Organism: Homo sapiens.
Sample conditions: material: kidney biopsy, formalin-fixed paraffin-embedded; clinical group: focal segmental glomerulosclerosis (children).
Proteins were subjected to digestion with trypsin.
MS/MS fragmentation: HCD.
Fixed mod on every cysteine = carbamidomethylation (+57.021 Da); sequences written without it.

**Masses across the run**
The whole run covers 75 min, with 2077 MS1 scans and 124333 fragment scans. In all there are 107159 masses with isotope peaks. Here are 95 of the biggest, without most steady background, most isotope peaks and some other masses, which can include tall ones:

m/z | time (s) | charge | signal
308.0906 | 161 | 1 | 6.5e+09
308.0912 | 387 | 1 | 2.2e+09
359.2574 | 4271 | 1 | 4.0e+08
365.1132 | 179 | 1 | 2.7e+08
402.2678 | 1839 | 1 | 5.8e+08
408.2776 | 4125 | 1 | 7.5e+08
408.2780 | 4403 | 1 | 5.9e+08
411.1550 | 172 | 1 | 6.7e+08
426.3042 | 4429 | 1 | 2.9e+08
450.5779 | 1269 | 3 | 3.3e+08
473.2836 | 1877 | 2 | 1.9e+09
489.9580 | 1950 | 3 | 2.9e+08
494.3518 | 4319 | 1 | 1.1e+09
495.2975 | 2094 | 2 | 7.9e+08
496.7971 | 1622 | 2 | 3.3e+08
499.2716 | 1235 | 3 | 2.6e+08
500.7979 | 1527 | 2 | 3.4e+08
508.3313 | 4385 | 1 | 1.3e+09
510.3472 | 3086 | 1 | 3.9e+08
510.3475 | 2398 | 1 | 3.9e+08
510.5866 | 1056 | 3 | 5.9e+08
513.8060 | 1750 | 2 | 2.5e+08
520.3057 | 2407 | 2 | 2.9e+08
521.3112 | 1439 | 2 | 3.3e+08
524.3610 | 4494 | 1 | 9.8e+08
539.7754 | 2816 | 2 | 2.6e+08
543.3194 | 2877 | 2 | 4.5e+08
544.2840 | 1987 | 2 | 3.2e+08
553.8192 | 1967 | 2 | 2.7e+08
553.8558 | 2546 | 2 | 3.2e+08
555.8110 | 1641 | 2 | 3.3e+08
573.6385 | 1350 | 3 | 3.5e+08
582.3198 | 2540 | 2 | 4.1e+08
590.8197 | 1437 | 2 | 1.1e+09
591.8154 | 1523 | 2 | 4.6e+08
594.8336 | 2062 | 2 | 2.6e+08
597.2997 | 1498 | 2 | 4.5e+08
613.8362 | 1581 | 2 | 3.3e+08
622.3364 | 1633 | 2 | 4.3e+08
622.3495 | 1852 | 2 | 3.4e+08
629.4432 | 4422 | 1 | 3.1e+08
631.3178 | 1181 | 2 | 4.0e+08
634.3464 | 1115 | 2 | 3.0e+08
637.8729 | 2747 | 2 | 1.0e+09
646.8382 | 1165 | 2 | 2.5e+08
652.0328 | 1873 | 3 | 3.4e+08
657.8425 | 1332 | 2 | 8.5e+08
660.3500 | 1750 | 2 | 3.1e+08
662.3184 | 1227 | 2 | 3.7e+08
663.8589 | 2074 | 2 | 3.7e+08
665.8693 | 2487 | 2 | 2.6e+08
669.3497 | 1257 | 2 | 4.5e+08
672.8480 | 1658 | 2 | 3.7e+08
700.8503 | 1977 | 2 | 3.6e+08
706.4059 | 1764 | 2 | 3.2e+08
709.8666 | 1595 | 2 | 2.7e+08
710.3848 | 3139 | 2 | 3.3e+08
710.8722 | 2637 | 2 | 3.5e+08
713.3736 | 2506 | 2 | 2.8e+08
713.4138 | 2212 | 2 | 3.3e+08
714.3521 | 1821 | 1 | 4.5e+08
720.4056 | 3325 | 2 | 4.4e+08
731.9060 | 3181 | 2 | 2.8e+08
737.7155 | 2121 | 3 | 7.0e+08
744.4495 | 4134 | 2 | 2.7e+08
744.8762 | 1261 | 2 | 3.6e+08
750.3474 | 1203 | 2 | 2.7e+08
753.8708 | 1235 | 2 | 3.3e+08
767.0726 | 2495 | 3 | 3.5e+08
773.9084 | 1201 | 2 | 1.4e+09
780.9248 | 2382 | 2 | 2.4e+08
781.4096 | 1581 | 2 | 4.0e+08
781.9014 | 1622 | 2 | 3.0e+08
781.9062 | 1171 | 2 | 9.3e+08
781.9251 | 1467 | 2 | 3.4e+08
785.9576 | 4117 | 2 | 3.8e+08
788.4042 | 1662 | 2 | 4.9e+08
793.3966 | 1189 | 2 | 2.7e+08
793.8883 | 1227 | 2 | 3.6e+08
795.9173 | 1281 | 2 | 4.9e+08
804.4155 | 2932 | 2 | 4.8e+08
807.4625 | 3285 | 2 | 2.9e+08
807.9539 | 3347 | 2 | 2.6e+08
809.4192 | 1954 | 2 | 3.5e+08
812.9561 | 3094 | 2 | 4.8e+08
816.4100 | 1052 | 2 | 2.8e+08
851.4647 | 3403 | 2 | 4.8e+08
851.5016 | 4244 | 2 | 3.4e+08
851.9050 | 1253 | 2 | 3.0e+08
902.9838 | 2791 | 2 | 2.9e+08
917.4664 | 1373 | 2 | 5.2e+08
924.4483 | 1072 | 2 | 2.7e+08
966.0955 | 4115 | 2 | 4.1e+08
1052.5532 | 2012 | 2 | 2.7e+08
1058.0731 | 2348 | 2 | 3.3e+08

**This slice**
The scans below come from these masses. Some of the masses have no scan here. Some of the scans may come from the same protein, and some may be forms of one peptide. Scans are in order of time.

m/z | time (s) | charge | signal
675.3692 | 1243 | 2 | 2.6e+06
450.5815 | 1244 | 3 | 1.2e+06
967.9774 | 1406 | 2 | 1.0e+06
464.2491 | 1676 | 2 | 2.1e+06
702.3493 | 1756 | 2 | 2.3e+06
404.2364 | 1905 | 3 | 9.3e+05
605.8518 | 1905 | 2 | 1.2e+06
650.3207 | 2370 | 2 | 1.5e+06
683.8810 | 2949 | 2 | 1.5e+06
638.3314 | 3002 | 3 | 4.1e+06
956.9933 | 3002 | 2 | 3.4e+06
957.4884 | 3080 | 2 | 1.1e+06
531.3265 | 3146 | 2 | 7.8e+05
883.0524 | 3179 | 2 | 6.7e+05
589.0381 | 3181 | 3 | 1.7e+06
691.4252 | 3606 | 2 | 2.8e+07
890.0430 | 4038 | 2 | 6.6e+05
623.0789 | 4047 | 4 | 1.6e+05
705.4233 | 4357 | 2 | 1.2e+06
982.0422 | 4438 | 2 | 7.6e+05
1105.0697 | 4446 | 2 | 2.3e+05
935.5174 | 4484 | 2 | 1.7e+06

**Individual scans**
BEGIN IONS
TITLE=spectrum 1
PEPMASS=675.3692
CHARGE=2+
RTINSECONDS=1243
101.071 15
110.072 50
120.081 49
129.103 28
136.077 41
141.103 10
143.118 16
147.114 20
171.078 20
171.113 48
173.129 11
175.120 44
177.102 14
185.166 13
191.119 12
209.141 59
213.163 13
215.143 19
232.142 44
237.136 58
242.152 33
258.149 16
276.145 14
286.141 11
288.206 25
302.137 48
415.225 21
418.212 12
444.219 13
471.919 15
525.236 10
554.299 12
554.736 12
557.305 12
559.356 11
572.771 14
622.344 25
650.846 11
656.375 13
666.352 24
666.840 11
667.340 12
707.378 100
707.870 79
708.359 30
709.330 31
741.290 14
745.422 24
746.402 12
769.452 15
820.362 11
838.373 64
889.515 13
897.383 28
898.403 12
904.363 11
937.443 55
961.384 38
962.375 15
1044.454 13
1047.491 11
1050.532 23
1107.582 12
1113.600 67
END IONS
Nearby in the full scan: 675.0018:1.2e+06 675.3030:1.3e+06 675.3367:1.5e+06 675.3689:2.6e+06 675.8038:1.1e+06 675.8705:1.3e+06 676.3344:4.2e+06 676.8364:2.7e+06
Likeliest peptide: HVTQDIVLPDGR - very strong
Source protein: Cytochrome P450 4F2 (CYP4F2, P78329)
Fragment matches: y1 = 175.120; y2 = 232.142; y4 = 444.219; y5 = 557.305; y6 = 656.375; y7 = 769.452; y10 = 1113.600; b2 = 237.136; a2 = 209.141; prec-H2O(2+) = 666.352; prec-NH3(2+) = 666.840; Imm-Q = 101.071; Imm-H = 110.072; prec-NH3(2+) isotope = 667.340
Probably mixed in: IGAFGYM[Oxidation]ECSAK, 2+, precursor 675.30. Ions: y1 = 147.114; b2 = 171.113; b3 = 242.152; y6 = 741.290; y7 = 904.363; y8 = 961.384

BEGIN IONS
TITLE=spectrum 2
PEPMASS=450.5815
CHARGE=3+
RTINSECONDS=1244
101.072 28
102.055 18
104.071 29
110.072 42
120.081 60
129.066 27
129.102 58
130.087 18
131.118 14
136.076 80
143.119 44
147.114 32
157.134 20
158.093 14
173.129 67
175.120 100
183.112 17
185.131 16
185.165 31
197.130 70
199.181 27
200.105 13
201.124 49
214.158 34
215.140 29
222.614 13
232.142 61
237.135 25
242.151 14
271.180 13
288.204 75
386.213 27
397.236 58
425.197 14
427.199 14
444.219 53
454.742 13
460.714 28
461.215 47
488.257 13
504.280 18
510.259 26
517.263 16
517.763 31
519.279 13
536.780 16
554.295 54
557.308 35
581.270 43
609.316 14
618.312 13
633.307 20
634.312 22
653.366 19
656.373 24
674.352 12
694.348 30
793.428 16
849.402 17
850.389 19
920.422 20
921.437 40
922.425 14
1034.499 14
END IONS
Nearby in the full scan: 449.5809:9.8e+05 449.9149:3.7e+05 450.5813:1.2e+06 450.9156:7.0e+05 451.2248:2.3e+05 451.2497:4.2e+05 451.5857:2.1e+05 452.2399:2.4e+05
The same neutral mass as scan 1, at another charge and at about the same time. Shared peaks include scan 1's b2, y1, y2, y4, y5 and y6.
Likeliest peptide: HVTQDIVLPDGR - very strong
Source protein: Cytochrome P450 4F2 (CYP4F2, P78329)
Fragment matches: y1 = 175.120; y2 = 232.142; y4 = 444.219; y4(2+) = 222.614; y5 = 557.308; y6 = 656.373; b2 = 237.135; b5 = 581.270; b6 = 694.348; b7 = 793.428; y1-NH3 = 158.093; y4-NH3 = 427.199; Imm-Q = 101.072; Imm-H = 110.072

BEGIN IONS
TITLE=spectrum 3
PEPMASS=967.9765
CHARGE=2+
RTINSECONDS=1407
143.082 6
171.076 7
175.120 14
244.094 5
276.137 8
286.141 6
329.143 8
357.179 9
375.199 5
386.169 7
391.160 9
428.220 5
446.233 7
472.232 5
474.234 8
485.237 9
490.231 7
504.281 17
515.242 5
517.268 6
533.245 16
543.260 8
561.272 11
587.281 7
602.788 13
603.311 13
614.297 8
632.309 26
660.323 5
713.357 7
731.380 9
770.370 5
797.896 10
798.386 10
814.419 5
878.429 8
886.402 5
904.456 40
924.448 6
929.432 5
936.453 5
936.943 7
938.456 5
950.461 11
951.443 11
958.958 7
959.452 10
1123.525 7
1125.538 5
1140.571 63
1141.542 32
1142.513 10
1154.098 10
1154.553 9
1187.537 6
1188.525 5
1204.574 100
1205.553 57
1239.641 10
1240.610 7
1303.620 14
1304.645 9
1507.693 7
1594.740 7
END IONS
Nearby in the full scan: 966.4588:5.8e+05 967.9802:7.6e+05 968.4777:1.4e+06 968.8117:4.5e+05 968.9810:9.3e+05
Likeliest peptide: no confident match

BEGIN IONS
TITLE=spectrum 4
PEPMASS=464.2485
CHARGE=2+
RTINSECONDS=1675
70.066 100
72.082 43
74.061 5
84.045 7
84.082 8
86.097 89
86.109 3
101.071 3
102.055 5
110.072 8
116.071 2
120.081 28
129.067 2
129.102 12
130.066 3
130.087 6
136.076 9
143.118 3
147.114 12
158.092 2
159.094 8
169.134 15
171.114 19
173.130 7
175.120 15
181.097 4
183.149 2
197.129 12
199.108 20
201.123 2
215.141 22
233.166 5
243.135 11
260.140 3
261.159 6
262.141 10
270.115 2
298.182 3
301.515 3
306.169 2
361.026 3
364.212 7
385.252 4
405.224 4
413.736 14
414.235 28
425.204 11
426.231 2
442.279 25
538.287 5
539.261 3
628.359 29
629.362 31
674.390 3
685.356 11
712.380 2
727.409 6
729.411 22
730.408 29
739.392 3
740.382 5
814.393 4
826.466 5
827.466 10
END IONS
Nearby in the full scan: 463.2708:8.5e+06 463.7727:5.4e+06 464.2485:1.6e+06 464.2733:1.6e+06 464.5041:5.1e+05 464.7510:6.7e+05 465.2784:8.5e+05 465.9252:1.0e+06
Likeliest peptide: LEFLYDK - very strong
Source protein: Protein transport protein Sec31A (SEC31A, O94979)
Fragment matches: y1 = 147.114; y2 = 262.141; y3 = 425.204; y4 = 538.287; y5 = 685.356; y6 = 814.393; b2 = 243.135; y1-H2O = 129.102; y1-NH3 = 130.087; a2 = 215.141; Imm-E-H2O = 84.045; Imm-K-NH3 = 84.082; Imm-L/I = 86.097; Imm-E = 102.055; Imm-F = 120.081; Imm-Y = 136.076

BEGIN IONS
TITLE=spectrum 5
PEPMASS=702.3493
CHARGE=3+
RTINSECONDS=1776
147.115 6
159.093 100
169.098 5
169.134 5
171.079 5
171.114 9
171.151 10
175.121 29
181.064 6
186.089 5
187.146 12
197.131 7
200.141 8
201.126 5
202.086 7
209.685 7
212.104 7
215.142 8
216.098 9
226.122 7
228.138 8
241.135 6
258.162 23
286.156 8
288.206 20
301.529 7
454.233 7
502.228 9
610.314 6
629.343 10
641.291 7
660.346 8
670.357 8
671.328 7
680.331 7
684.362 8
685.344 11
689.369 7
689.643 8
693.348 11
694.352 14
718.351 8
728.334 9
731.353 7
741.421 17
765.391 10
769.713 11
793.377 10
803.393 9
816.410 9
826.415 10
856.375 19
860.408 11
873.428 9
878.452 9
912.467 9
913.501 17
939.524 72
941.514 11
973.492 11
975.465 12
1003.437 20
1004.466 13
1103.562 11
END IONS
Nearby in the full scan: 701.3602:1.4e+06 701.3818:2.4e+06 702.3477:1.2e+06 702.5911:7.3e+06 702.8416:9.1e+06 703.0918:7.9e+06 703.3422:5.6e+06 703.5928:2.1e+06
Likeliest peptide: HVQM[Oxidation]ESQFYPTPNEIIR - strong
Source protein: Hexokinase HKDC1 (HKDC1, Q2TB90)
Fragment matches: y1 = 175.121; y2 = 288.206; y6 = 741.421; y8 = 939.524; y11(2+) = 689.369; b5 = 641.291; b7 = 856.375; b8 = 1003.437; b8(2+) = 502.228; y16-H2O(2+) = 975.465; int(PNEI) = 454.233

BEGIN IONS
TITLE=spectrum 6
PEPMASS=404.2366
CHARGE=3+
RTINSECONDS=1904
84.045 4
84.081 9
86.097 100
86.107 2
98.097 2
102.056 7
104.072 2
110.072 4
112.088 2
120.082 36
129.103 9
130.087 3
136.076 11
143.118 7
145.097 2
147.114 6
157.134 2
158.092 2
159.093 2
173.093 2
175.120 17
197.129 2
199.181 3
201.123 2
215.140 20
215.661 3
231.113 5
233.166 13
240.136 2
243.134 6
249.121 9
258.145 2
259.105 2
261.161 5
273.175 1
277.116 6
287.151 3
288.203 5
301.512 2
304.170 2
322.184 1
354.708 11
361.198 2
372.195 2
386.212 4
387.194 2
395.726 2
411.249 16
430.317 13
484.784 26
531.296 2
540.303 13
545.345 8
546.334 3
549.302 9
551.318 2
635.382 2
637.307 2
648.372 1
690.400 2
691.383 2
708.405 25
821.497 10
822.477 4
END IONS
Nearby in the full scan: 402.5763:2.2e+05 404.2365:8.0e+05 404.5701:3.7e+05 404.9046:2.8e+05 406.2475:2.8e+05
Compared with scan 4, the neutral mass is about 283.21 Da heavier. Shared peaks include scan 4's b2. Shifted by that mass: that scan's y1 to 430.317 (y3 here), y2 to 545.345 (y4 here), y3 to 708.405 (y5 here), y4 to 821.497 (y6 here).
Likeliest peptide: LEFLYDK[Methyl]LR - strong
Source protein: Protein transport protein Sec31A (SEC31A, O94979)
Fragment matches: y1 = 175.120; y2 = 288.203; y3 = 430.317; y3(2+) = 215.661; y4 = 545.345; y4(2+) = 273.175; y5 = 708.405; y5(2+) = 354.708; y6 = 821.497; y6(2+) = 411.249; y7(2+) = 484.784; y8(2+) = 549.302; b2 = 243.134; y1-NH3 = 158.092; y5-H2O = 690.400; y5-NH3 = 691.383; y8-H2O(2+) = 540.303; b3-H2O = 372.195; a2 = 215.140; int(FL-CO) = 233.166; int(DK[Methyl]) = 258.145; int(FL) = 261.161; Imm-E-H2O = 84.045; Imm-L/I = 86.097; Imm-E = 102.056; Imm-R-NH3 = 112.088; Imm-F = 120.082; Imm-Y = 136.076

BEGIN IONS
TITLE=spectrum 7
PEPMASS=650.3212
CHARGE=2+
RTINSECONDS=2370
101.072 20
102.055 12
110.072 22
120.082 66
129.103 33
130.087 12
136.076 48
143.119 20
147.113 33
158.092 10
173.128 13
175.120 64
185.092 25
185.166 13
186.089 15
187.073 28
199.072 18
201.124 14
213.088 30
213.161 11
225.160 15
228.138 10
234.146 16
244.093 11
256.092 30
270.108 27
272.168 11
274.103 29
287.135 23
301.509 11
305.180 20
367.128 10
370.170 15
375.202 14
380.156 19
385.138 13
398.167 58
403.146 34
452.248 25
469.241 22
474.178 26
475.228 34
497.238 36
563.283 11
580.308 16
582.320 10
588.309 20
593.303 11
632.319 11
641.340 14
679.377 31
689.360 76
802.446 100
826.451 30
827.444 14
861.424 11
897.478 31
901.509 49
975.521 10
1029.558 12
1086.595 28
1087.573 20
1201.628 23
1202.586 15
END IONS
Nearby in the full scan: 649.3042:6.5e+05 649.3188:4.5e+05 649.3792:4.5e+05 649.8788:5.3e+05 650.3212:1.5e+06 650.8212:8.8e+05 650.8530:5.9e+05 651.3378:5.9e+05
Likeliest peptide: [Formyl]-STGEAFVQFASK - strong
Source protein: Heterogeneous nuclear ribonucleoprotein H3 (HNRNPH3, P31942)
Fragment matches: y1 = 147.113; y2 = 234.146; y3 = 305.180; y4 = 452.248; y5 = 580.308; y6 = 679.377; y7 = 826.451; y8 = 897.478; b3 = 274.103; b4 = 403.146; b5 = 474.178; y1-H2O = 129.103; y1-NH3 = 130.087; y5-NH3 = 563.283; b2-H2O = 199.072; b3-H2O = 256.092; b4-H2O = 385.138; int(FVQ) = 375.202; Imm-Q = 101.072; Imm-E = 102.055; Imm-F = 120.082

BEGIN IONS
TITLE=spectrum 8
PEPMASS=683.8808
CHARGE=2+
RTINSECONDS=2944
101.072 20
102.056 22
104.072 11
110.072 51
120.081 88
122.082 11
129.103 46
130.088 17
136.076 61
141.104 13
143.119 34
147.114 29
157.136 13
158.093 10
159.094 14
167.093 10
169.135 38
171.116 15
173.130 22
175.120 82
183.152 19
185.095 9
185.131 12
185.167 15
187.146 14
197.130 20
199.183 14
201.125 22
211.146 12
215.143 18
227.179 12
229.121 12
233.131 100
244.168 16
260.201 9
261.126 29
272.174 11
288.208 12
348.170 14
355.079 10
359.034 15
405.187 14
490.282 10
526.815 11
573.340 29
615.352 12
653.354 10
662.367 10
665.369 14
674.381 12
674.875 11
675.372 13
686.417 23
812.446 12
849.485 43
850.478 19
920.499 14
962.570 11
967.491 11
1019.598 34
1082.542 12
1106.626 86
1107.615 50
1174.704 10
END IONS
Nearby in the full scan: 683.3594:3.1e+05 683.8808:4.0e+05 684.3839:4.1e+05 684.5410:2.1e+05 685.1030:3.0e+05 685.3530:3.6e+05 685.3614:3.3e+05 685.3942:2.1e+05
Likeliest peptide: M[Oxidation]ISGLYLGELVR - very strong
Source protein: Hexokinase HKDC1 (HKDC1, Q2TB90)
Fragment matches: y1 = 175.120; y5 = 573.340; y6 = 686.417; y7 = 849.485; y8 = 962.570; y9 = 1019.598; y10 = 1106.626; b2 = 261.126; b4 = 405.187; y1-NH3 = 158.093; b2-CH4SO = 197.130; a2 = 233.131; prec-H2O(2+) = 674.875; prec-NH3(2+) = 675.372; Imm-E = 102.056; Imm-Y = 136.076

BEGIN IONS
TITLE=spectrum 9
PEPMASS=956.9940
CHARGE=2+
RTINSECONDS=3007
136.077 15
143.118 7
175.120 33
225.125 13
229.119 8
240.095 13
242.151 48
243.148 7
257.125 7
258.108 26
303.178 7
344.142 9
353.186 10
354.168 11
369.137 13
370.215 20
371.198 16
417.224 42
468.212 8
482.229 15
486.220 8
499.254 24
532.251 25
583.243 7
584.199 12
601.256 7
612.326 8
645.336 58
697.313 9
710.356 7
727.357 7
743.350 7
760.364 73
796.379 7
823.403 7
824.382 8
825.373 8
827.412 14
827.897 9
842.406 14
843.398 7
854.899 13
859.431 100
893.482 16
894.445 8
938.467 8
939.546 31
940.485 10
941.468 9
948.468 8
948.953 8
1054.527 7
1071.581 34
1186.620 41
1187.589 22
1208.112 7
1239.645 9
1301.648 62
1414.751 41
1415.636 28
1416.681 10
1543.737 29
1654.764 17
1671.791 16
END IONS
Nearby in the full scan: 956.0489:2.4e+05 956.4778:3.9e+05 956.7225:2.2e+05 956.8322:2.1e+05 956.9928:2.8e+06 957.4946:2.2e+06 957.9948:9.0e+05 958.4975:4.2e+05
Likeliest peptide: LQQELDDLVVDLDNQR - very strong
Source protein: Myosin-11 (MYH11, P35749)
Fragment matches: y1 = 175.120; y2 = 303.178; y3 = 417.224; y4 = 532.251; y5 = 645.336; y6 = 760.364; y7 = 859.431; y9 = 1071.581; y10 = 1186.620; y11 = 1301.648; b2 = 242.151; b3 = 370.215; b4 = 499.254; b6 = 727.357; y7-NH3 = 842.406; y8-H2O = 940.485; y8-NH3 = 941.468; y14-H2O(2+) = 827.412; y14-NH3(2+) = 827.897; b2-NH3 = 225.125; b3-NH3 = 353.186; b4-NH3 = 482.229; b7-H2O = 824.382; b7-NH3 = 825.373; b8-NH3 = 938.467; prec-NH3(2+) = 948.468; int(LD) = 229.119; int(QQ) = 257.125; int(QE) = 258.108; int(QELD) = 486.220

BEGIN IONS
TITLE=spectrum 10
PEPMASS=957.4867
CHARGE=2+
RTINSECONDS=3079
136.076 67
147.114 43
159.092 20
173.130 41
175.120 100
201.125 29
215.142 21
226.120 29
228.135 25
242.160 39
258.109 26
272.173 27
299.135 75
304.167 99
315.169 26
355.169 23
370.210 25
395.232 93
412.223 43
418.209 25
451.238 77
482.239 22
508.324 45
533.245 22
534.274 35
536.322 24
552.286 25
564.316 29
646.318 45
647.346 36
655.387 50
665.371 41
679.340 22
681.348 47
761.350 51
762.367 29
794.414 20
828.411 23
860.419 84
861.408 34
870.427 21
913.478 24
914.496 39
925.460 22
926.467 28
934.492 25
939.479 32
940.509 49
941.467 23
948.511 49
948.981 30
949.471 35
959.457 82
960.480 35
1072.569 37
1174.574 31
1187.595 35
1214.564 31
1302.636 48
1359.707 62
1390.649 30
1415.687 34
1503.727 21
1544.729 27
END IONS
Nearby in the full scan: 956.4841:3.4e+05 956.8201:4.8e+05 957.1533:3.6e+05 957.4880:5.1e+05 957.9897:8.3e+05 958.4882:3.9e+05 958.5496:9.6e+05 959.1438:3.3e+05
Against scan 9, the neutral mass is about 0.99 Da heavier. Shared peaks include that scan's b3 and y1. Shifted by that mass: scan 9's y2 to 304.167, y3 to 418.209, y5 to 646.318, y6 to 761.350, y7 to 860.419.
Likeliest peptide: LQQELDDLVVDLDNQ[Deamidated]R - strong / LQQELDDLVVDLDN[Deamidated]QR - very weak
Source protein: Myosin-11 (MYH11, P35749)
Fragment matches, taking the likeliest candidate: y1 = 175.120; y2 = 304.167; y3 = 418.209; y5 = 646.318; y6 = 761.350; y7 = 860.419; y9 = 1072.569; y10 = 1187.595; y11 = 1302.636; y12 = 1415.687; y13 = 1544.729; b3 = 370.210; y8-H2O = 941.467; prec-NH3(2+) = 948.981

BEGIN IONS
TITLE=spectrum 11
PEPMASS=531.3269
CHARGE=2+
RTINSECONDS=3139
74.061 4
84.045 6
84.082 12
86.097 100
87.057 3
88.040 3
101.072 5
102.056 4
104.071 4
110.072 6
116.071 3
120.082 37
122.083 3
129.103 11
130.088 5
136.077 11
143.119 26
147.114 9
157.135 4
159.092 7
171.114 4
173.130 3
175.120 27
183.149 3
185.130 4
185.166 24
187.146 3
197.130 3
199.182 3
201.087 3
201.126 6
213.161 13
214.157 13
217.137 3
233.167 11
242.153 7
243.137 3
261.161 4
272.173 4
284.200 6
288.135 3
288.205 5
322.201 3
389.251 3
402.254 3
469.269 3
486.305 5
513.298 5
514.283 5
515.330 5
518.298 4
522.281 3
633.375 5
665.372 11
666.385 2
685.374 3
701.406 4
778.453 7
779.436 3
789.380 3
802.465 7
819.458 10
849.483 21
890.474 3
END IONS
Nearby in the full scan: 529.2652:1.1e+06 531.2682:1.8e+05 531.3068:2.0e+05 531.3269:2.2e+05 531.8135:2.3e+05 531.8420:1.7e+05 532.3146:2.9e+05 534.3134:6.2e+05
Likeliest peptide: VLALFQ[Deamidated]LTR - very strong
Source protein: Hexokinase HKDC1 (HKDC1, Q2TB90)
Fragment matches: y1 = 175.120; y3 = 389.251; y4 = 518.298; y5 = 665.372; y6 = 778.453; y7 = 849.483; b2 = 213.161; b3 = 284.200; a2 = 185.166; int(LA-CO) = 157.135; int(LA) = 185.130; int(LF-CO) = 233.167; int(Q[Deamidated]L) = 243.137; int(LF) = 261.161; Imm-T = 74.061; Imm-L/I = 86.097; Imm-F = 120.082

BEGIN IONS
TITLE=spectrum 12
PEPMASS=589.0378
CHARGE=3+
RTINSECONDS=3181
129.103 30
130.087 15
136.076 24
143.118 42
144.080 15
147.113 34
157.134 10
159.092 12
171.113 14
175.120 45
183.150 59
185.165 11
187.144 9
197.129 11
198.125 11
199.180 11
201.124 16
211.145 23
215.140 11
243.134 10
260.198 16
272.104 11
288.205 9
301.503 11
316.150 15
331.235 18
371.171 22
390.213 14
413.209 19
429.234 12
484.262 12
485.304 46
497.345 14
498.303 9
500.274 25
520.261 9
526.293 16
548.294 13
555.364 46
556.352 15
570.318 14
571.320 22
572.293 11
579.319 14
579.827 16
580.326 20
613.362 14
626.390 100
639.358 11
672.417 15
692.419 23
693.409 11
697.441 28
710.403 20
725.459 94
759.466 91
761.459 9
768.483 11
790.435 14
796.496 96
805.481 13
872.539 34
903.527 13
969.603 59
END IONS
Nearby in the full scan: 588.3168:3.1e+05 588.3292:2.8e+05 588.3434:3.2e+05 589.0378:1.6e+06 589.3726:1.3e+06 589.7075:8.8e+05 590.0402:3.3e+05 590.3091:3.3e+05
Likeliest peptide: VAAK[Methyl]LEVAPISDIIAIK - strong
Source protein: Electron transfer flavoprotein subunit alpha, mitochondrial (ETFA, P13804)
Fragment matches: y1 = 147.113; y2 = 260.198; y3 = 331.235; y7 = 759.466; y9 = 969.603; y9(2+) = 485.304; b2 = 171.113; b5 = 497.345; b6 = 626.390; b7 = 725.459; b8 = 796.496; y1-H2O = 129.103; y1-NH3 = 130.087; a2 = 143.118; int(PI-CO) = 183.150; int(IS) = 201.124; int(PI) = 211.145; int(LE-CO) = 215.140; int(LE) = 243.134; int(ISD) = 316.150; int(ISDI) = 429.234; int(PISDI) = 526.293

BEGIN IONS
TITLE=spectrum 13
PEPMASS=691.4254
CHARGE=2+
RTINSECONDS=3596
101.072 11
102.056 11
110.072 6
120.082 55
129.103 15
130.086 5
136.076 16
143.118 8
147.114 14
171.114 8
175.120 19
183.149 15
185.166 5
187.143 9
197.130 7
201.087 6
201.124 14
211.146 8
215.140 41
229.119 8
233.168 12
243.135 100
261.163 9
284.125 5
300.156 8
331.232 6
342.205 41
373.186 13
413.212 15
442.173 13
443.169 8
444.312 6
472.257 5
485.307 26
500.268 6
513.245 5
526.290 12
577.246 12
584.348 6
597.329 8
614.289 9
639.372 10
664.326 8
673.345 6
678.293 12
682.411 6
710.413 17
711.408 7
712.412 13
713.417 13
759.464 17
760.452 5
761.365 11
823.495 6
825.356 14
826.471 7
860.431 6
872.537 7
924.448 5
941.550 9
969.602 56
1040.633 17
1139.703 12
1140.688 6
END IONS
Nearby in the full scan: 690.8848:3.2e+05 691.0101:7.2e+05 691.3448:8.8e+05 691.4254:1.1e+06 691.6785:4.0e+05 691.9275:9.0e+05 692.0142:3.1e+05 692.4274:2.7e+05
Against scan 12, the neutral mass is about 383.26 Da lighter. The peaks in common include scan 12's y1, y3, y7, y9 and y9(2+). Moved by the same mass: that scan's b6 to 243.135 (b2 here), b7 to 342.205 (b3 here).
Likeliest peptide: LEVAPISDIIAIK - very strong
Source protein: Electron transfer flavoprotein subunit alpha, mitochondrial (ETFA, P13804)
Fragment matches: y1 = 147.114; y3 = 331.232; y4 = 444.312; y7 = 759.464; y8 = 872.537; y9 = 969.602; y9(2+) = 485.307; y10 = 1040.633; y11 = 1139.703; b2 = 243.135; b3 = 342.205; b7 = 710.413; y1-H2O = 129.103; y1-NH3 = 130.086; a2 = 215.140; prec-H2O(2+) = 682.411; int(VA-CO) = 143.118; int(VA) = 171.114; int(PI-CO) = 183.149; int(IS) = 201.124; int(PI) = 211.146; int(EV) = 229.119; int(EVA) = 300.156; int(PISDI) = 526.290; int(PISDII) = 639.372; Imm-E = 102.056

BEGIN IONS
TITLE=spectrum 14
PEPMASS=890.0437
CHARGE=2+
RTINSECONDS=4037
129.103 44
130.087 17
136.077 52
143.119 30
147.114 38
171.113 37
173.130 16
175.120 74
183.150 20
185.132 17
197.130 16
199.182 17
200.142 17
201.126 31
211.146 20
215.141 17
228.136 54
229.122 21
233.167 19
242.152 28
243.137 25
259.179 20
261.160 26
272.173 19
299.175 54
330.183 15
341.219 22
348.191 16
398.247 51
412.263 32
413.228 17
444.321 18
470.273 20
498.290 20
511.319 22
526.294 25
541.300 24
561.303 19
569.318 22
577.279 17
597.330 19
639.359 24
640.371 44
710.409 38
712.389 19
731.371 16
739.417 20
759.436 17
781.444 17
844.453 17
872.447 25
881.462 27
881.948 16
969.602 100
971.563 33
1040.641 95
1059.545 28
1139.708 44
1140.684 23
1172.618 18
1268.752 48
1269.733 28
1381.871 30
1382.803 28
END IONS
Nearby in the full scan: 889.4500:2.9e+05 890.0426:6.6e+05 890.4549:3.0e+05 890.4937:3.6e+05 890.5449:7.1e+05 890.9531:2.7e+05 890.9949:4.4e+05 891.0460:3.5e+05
Compared with scan 12, the neutral mass is about 13.98 Da heavier. Shared peaks include scan 12's b2, y1 and y9. Moved by the same mass: scan 12's b6 to 640.371.
Likeliest peptide: VAAK[Formyl]LEVAPISDIIAIK - strong
Source protein: Electron transfer flavoprotein subunit alpha, mitochondrial (ETFA, P13804)
Fragment matches: y1 = 147.114; y4 = 444.321; y9 = 969.602; y10 = 1040.641; y11 = 1139.708; y12 = 1268.752; b2 = 171.113; b3 = 242.152; b4 = 398.247; b6 = 640.371; y1-H2O = 129.103; y1-NH3 = 130.087; a2 = 143.119; int(AAK[Formyl]) = 299.175; int(AK[Formyl]L) = 341.219

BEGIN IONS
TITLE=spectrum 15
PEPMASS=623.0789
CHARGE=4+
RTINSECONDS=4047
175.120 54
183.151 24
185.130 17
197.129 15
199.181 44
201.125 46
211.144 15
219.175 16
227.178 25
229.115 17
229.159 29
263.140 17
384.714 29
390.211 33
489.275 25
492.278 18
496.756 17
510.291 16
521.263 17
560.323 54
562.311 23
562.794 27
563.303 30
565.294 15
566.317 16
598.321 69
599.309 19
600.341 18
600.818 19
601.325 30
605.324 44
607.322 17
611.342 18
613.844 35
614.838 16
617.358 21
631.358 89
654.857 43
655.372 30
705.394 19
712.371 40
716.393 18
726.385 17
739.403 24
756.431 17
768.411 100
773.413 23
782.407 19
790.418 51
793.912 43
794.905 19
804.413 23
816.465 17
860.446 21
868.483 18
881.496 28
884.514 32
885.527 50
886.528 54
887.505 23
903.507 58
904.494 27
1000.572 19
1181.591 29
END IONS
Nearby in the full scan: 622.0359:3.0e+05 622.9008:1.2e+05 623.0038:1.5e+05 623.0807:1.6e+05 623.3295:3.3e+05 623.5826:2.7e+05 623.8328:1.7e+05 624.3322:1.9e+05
Likeliest peptide: SGENFK[Methyl]LLYDLADQLHAAVGASR - moderate / SGE[Methyl]NFKLLYDLADQLHAAVGASR - very weak
Source protein: Electron transfer flavoprotein subunit alpha, mitochondrial (ETFA, P13804)
Fragment matches, taking the likeliest candidate: y1 = 175.120; y4 = 390.211; y5 = 489.275; y6 = 560.323; y7 = 631.358; y8 = 768.411; y8(2+) = 384.714; y9 = 881.496; y11(2+) = 562.794; y12(2+) = 598.321; y13(2+) = 654.857; y14(2+) = 712.371; y15(2+) = 793.912; y20(3+) = 739.403; y21(3+) = 782.407; b7 = 790.418; b8 = 903.507; b10 = 1181.591; int(LA) = 185.130; int(LL-CO) = 199.181; int(LL) = 227.178

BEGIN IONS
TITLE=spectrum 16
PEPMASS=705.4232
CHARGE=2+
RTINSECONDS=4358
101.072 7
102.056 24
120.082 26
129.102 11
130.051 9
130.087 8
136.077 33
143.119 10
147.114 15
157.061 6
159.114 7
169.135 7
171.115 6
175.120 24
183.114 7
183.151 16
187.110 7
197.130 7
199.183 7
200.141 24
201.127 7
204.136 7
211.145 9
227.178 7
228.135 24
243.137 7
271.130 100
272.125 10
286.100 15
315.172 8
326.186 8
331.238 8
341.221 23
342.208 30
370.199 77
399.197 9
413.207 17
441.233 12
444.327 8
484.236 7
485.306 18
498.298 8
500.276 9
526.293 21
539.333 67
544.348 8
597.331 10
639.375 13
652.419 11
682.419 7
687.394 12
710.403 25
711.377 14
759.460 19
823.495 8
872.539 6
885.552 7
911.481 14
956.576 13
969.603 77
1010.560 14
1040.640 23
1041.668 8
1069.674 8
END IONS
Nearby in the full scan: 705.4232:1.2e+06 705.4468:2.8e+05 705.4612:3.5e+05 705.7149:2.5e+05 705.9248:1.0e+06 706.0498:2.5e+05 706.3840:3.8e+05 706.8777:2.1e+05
Relative to scan 13, this peptide measures about 28.00 Da heavier. Shared peaks include that scan's y1, y3, y7, y8, y9, y9(2+) and y10. Shifted by that mass: scan 13's b2 to 271.130, b3 to 370.199.
Likeliest peptide: [Formyl]-LEVAPISDIIAIK - strong
Source protein: Electron transfer flavoprotein subunit alpha, mitochondrial (ETFA, P13804)
Fragment matches: y1 = 147.114; y3 = 331.238; y4 = 444.327; y7 = 759.460; y8 = 872.539; y9 = 969.603; y9(2+) = 485.306; y10 = 1040.640; b2 = 271.130; b3 = 370.199; b4 = 441.233; y1-H2O = 129.102; y1-NH3 = 130.087; a2 = 243.137; a3 = 342.208; int(PISD) = 413.207; int(PISDI) = 526.293; int(PISDII) = 639.375; Imm-E = 102.056

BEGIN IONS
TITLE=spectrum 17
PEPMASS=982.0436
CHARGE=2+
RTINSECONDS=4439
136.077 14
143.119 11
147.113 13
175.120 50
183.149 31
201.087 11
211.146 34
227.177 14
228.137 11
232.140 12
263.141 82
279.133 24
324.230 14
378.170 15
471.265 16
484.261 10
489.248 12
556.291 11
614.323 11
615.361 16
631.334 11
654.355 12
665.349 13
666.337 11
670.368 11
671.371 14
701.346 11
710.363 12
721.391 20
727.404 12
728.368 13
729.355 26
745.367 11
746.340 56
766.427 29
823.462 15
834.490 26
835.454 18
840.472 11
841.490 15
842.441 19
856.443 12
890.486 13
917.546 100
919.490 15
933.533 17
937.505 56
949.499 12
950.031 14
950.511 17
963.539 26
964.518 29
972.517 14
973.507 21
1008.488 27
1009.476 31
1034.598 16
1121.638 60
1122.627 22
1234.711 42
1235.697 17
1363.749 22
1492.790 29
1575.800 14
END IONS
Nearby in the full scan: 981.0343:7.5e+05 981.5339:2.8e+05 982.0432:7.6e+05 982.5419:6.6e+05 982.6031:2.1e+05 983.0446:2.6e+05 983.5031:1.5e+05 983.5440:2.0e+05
Likeliest peptide: PLLM[Oxidation]EEISTVLQYVVGR - very strong
Source protein: Nuclear pore complex protein Nup205 (NUP205, Q92621)
Fragment matches: y1 = 175.120; y2 = 232.140; y6 = 721.391; y7 = 834.490; y9 = 1034.598; y10 = 1121.638; y11 = 1234.711; y12 = 1363.749; y13 = 1492.790; b2 = 211.146; b3 = 324.230; b4 = 471.265; b6 = 729.355; b7 = 842.441; b6-CH4SO = 665.349; a2 = 183.149; prec-CH4SO(2+) = 950.031; prec-NH3(2+) = 973.507; Imm-Y = 136.077

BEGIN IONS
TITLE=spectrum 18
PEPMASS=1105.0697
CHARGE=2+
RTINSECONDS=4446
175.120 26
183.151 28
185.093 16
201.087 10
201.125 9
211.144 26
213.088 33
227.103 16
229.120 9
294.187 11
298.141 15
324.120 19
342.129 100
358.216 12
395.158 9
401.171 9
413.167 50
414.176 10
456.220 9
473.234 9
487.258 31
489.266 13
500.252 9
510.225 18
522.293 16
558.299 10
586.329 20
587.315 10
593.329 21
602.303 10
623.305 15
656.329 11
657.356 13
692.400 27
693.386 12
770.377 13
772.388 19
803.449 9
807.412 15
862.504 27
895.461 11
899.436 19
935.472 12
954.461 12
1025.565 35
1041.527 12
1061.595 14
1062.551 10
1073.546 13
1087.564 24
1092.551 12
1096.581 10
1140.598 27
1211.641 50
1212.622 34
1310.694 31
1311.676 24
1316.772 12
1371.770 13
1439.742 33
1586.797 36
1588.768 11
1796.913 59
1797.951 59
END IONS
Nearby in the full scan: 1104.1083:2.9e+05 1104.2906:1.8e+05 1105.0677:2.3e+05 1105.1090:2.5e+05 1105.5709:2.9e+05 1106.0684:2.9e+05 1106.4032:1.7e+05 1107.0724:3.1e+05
Likeliest peptide: DPEAPIFQ[Deamidated]VADYGIVADLFK - very strong
Source protein: Electron transfer flavoprotein subunit alpha, mitochondrial (ETFA, P13804)
Fragment matches: y2 = 294.187; y4 = 522.293; y5 = 593.329; y6 = 692.400; y8 = 862.504; y9 = 1025.565; y10 = 1140.598; y11 = 1211.641; y12 = 1310.694; y13 = 1439.742; y14 = 1586.797; b2 = 213.088; b3 = 342.129; b4 = 413.167; b5 = 510.225; b6 = 623.305; b7 = 770.377; b3-H2O = 324.120; b4-H2O = 395.158; a2 = 185.093; int(PI-CO) = 183.151; int(EA) = 201.087; int(Q[Deamidated]V-CO) = 201.125; int(PI) = 211.144; int(PE) = 227.103; int(Q[Deamidated]V) = 229.120; int(PEA) = 298.141; int(PIF) = 358.216; int(PIFQ[Deamidated]) = 487.258

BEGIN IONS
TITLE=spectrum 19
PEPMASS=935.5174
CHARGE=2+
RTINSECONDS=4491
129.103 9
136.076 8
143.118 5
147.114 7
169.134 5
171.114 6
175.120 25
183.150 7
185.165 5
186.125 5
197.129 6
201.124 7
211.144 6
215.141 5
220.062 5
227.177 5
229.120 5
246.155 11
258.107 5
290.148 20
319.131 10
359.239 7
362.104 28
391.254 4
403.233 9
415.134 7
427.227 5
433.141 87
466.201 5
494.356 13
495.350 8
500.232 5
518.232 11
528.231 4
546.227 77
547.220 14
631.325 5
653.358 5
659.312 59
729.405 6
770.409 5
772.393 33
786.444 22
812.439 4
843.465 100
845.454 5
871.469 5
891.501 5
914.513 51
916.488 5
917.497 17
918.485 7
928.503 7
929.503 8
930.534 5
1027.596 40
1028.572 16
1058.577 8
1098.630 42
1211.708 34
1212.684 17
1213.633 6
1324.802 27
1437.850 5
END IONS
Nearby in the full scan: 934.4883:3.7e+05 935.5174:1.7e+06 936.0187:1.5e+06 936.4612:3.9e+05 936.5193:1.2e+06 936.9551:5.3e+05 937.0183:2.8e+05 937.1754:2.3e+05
Likeliest peptide: [Formyl]-M[Oxidation]ADAIILAIAGGQELLAR - strong
Source protein: Protein transport protein Sec31A (SEC31A, O94979)
Fragment matches: y1 = 175.120; y2 = 246.155; y3 = 359.239; y7 = 786.444; y8 = 843.465; y9 = 914.513; y10 = 1027.596; y11 = 1098.630; y12 = 1211.708; y13 = 1324.802; b3 = 362.104; b4 = 433.141; b5 = 546.227; b6 = 659.312; b7 = 772.393; b4-H2O = 415.134; a5 = 518.232; int(II) = 227.177; int(QE) = 258.107

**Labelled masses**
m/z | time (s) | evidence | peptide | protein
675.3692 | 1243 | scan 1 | HVTQDIVLPDGR | CYP4F2
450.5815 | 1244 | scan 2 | HVTQDIVLPDGR | CYP4F2
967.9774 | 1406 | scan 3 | unknown | -
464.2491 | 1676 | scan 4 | LEFLYDK | SEC31A
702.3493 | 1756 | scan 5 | HVQM[Oxidation]ESQFYPTPNEIIR | HKDC1
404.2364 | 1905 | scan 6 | LEFLYDK[Methyl]LR | SEC31A
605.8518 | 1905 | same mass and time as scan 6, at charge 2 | LEFLYDK[Methyl]LR | SEC31A
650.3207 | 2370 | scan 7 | [Formyl]-STGEAFVQFASK | HNRNPH3
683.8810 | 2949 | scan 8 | M[Oxidation]ISGLYLGELVR | HKDC1
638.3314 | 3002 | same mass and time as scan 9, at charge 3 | LQQELDDLVVDLDNQR | MYH11
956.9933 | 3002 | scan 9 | LQQELDDLVVDLDNQR | MYH11
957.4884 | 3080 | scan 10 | LQQELDDLVVDLDNQ[Deamidated]R (site uncertain) | MYH11
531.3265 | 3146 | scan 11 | VLALFQ[Deamidated]LTR | HKDC1
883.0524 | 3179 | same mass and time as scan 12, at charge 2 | VAAK[Methyl]LEVAPISDIIAIK | ETFA
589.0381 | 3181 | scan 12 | VAAK[Methyl]LEVAPISDIIAIK | ETFA
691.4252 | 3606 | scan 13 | LEVAPISDIIAIK | ETFA
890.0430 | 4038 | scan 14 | VAAK[Formyl]LEVAPISDIIAIK | ETFA
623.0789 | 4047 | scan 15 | SGENFK[Methyl]LLYDLADQLHAAVGASR (site uncertain) | ETFA
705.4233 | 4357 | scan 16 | [Formyl]-LEVAPISDIIAIK | ETFA
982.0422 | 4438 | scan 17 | PLLM[Oxidation]EEISTVLQYVVGR | NUP205
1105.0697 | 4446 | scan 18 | DPEAPIFQ[Deamidated]VADYGIVADLFK | ETFA
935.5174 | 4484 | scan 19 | [Formyl]-M[Oxidation]ADAIILAIAGGQELLAR | SEC31A

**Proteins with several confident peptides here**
- Scans 4, 6 and 19: 3 peptides of Protein transport protein Sec31A (SEC31A, O94979). These scans cover residues 595-612 and 1150-1158 of its 1220 residues.
- Scans 5, 8 and 11: 3 peptides of Hexokinase HKDC1 (HKDC1, Q2TB90). These scans cover residues 104-120, 296-307 and 473-481 of its 917 residues.
- Scans 12, 13, 14, 15, 16 and 18: 4 peptides of Electron transfer flavoprotein subunit alpha, mitochondrial (ETFA, P13804). These scans cover residues 123-139, 227-249 and 302-321 of its 333 residues.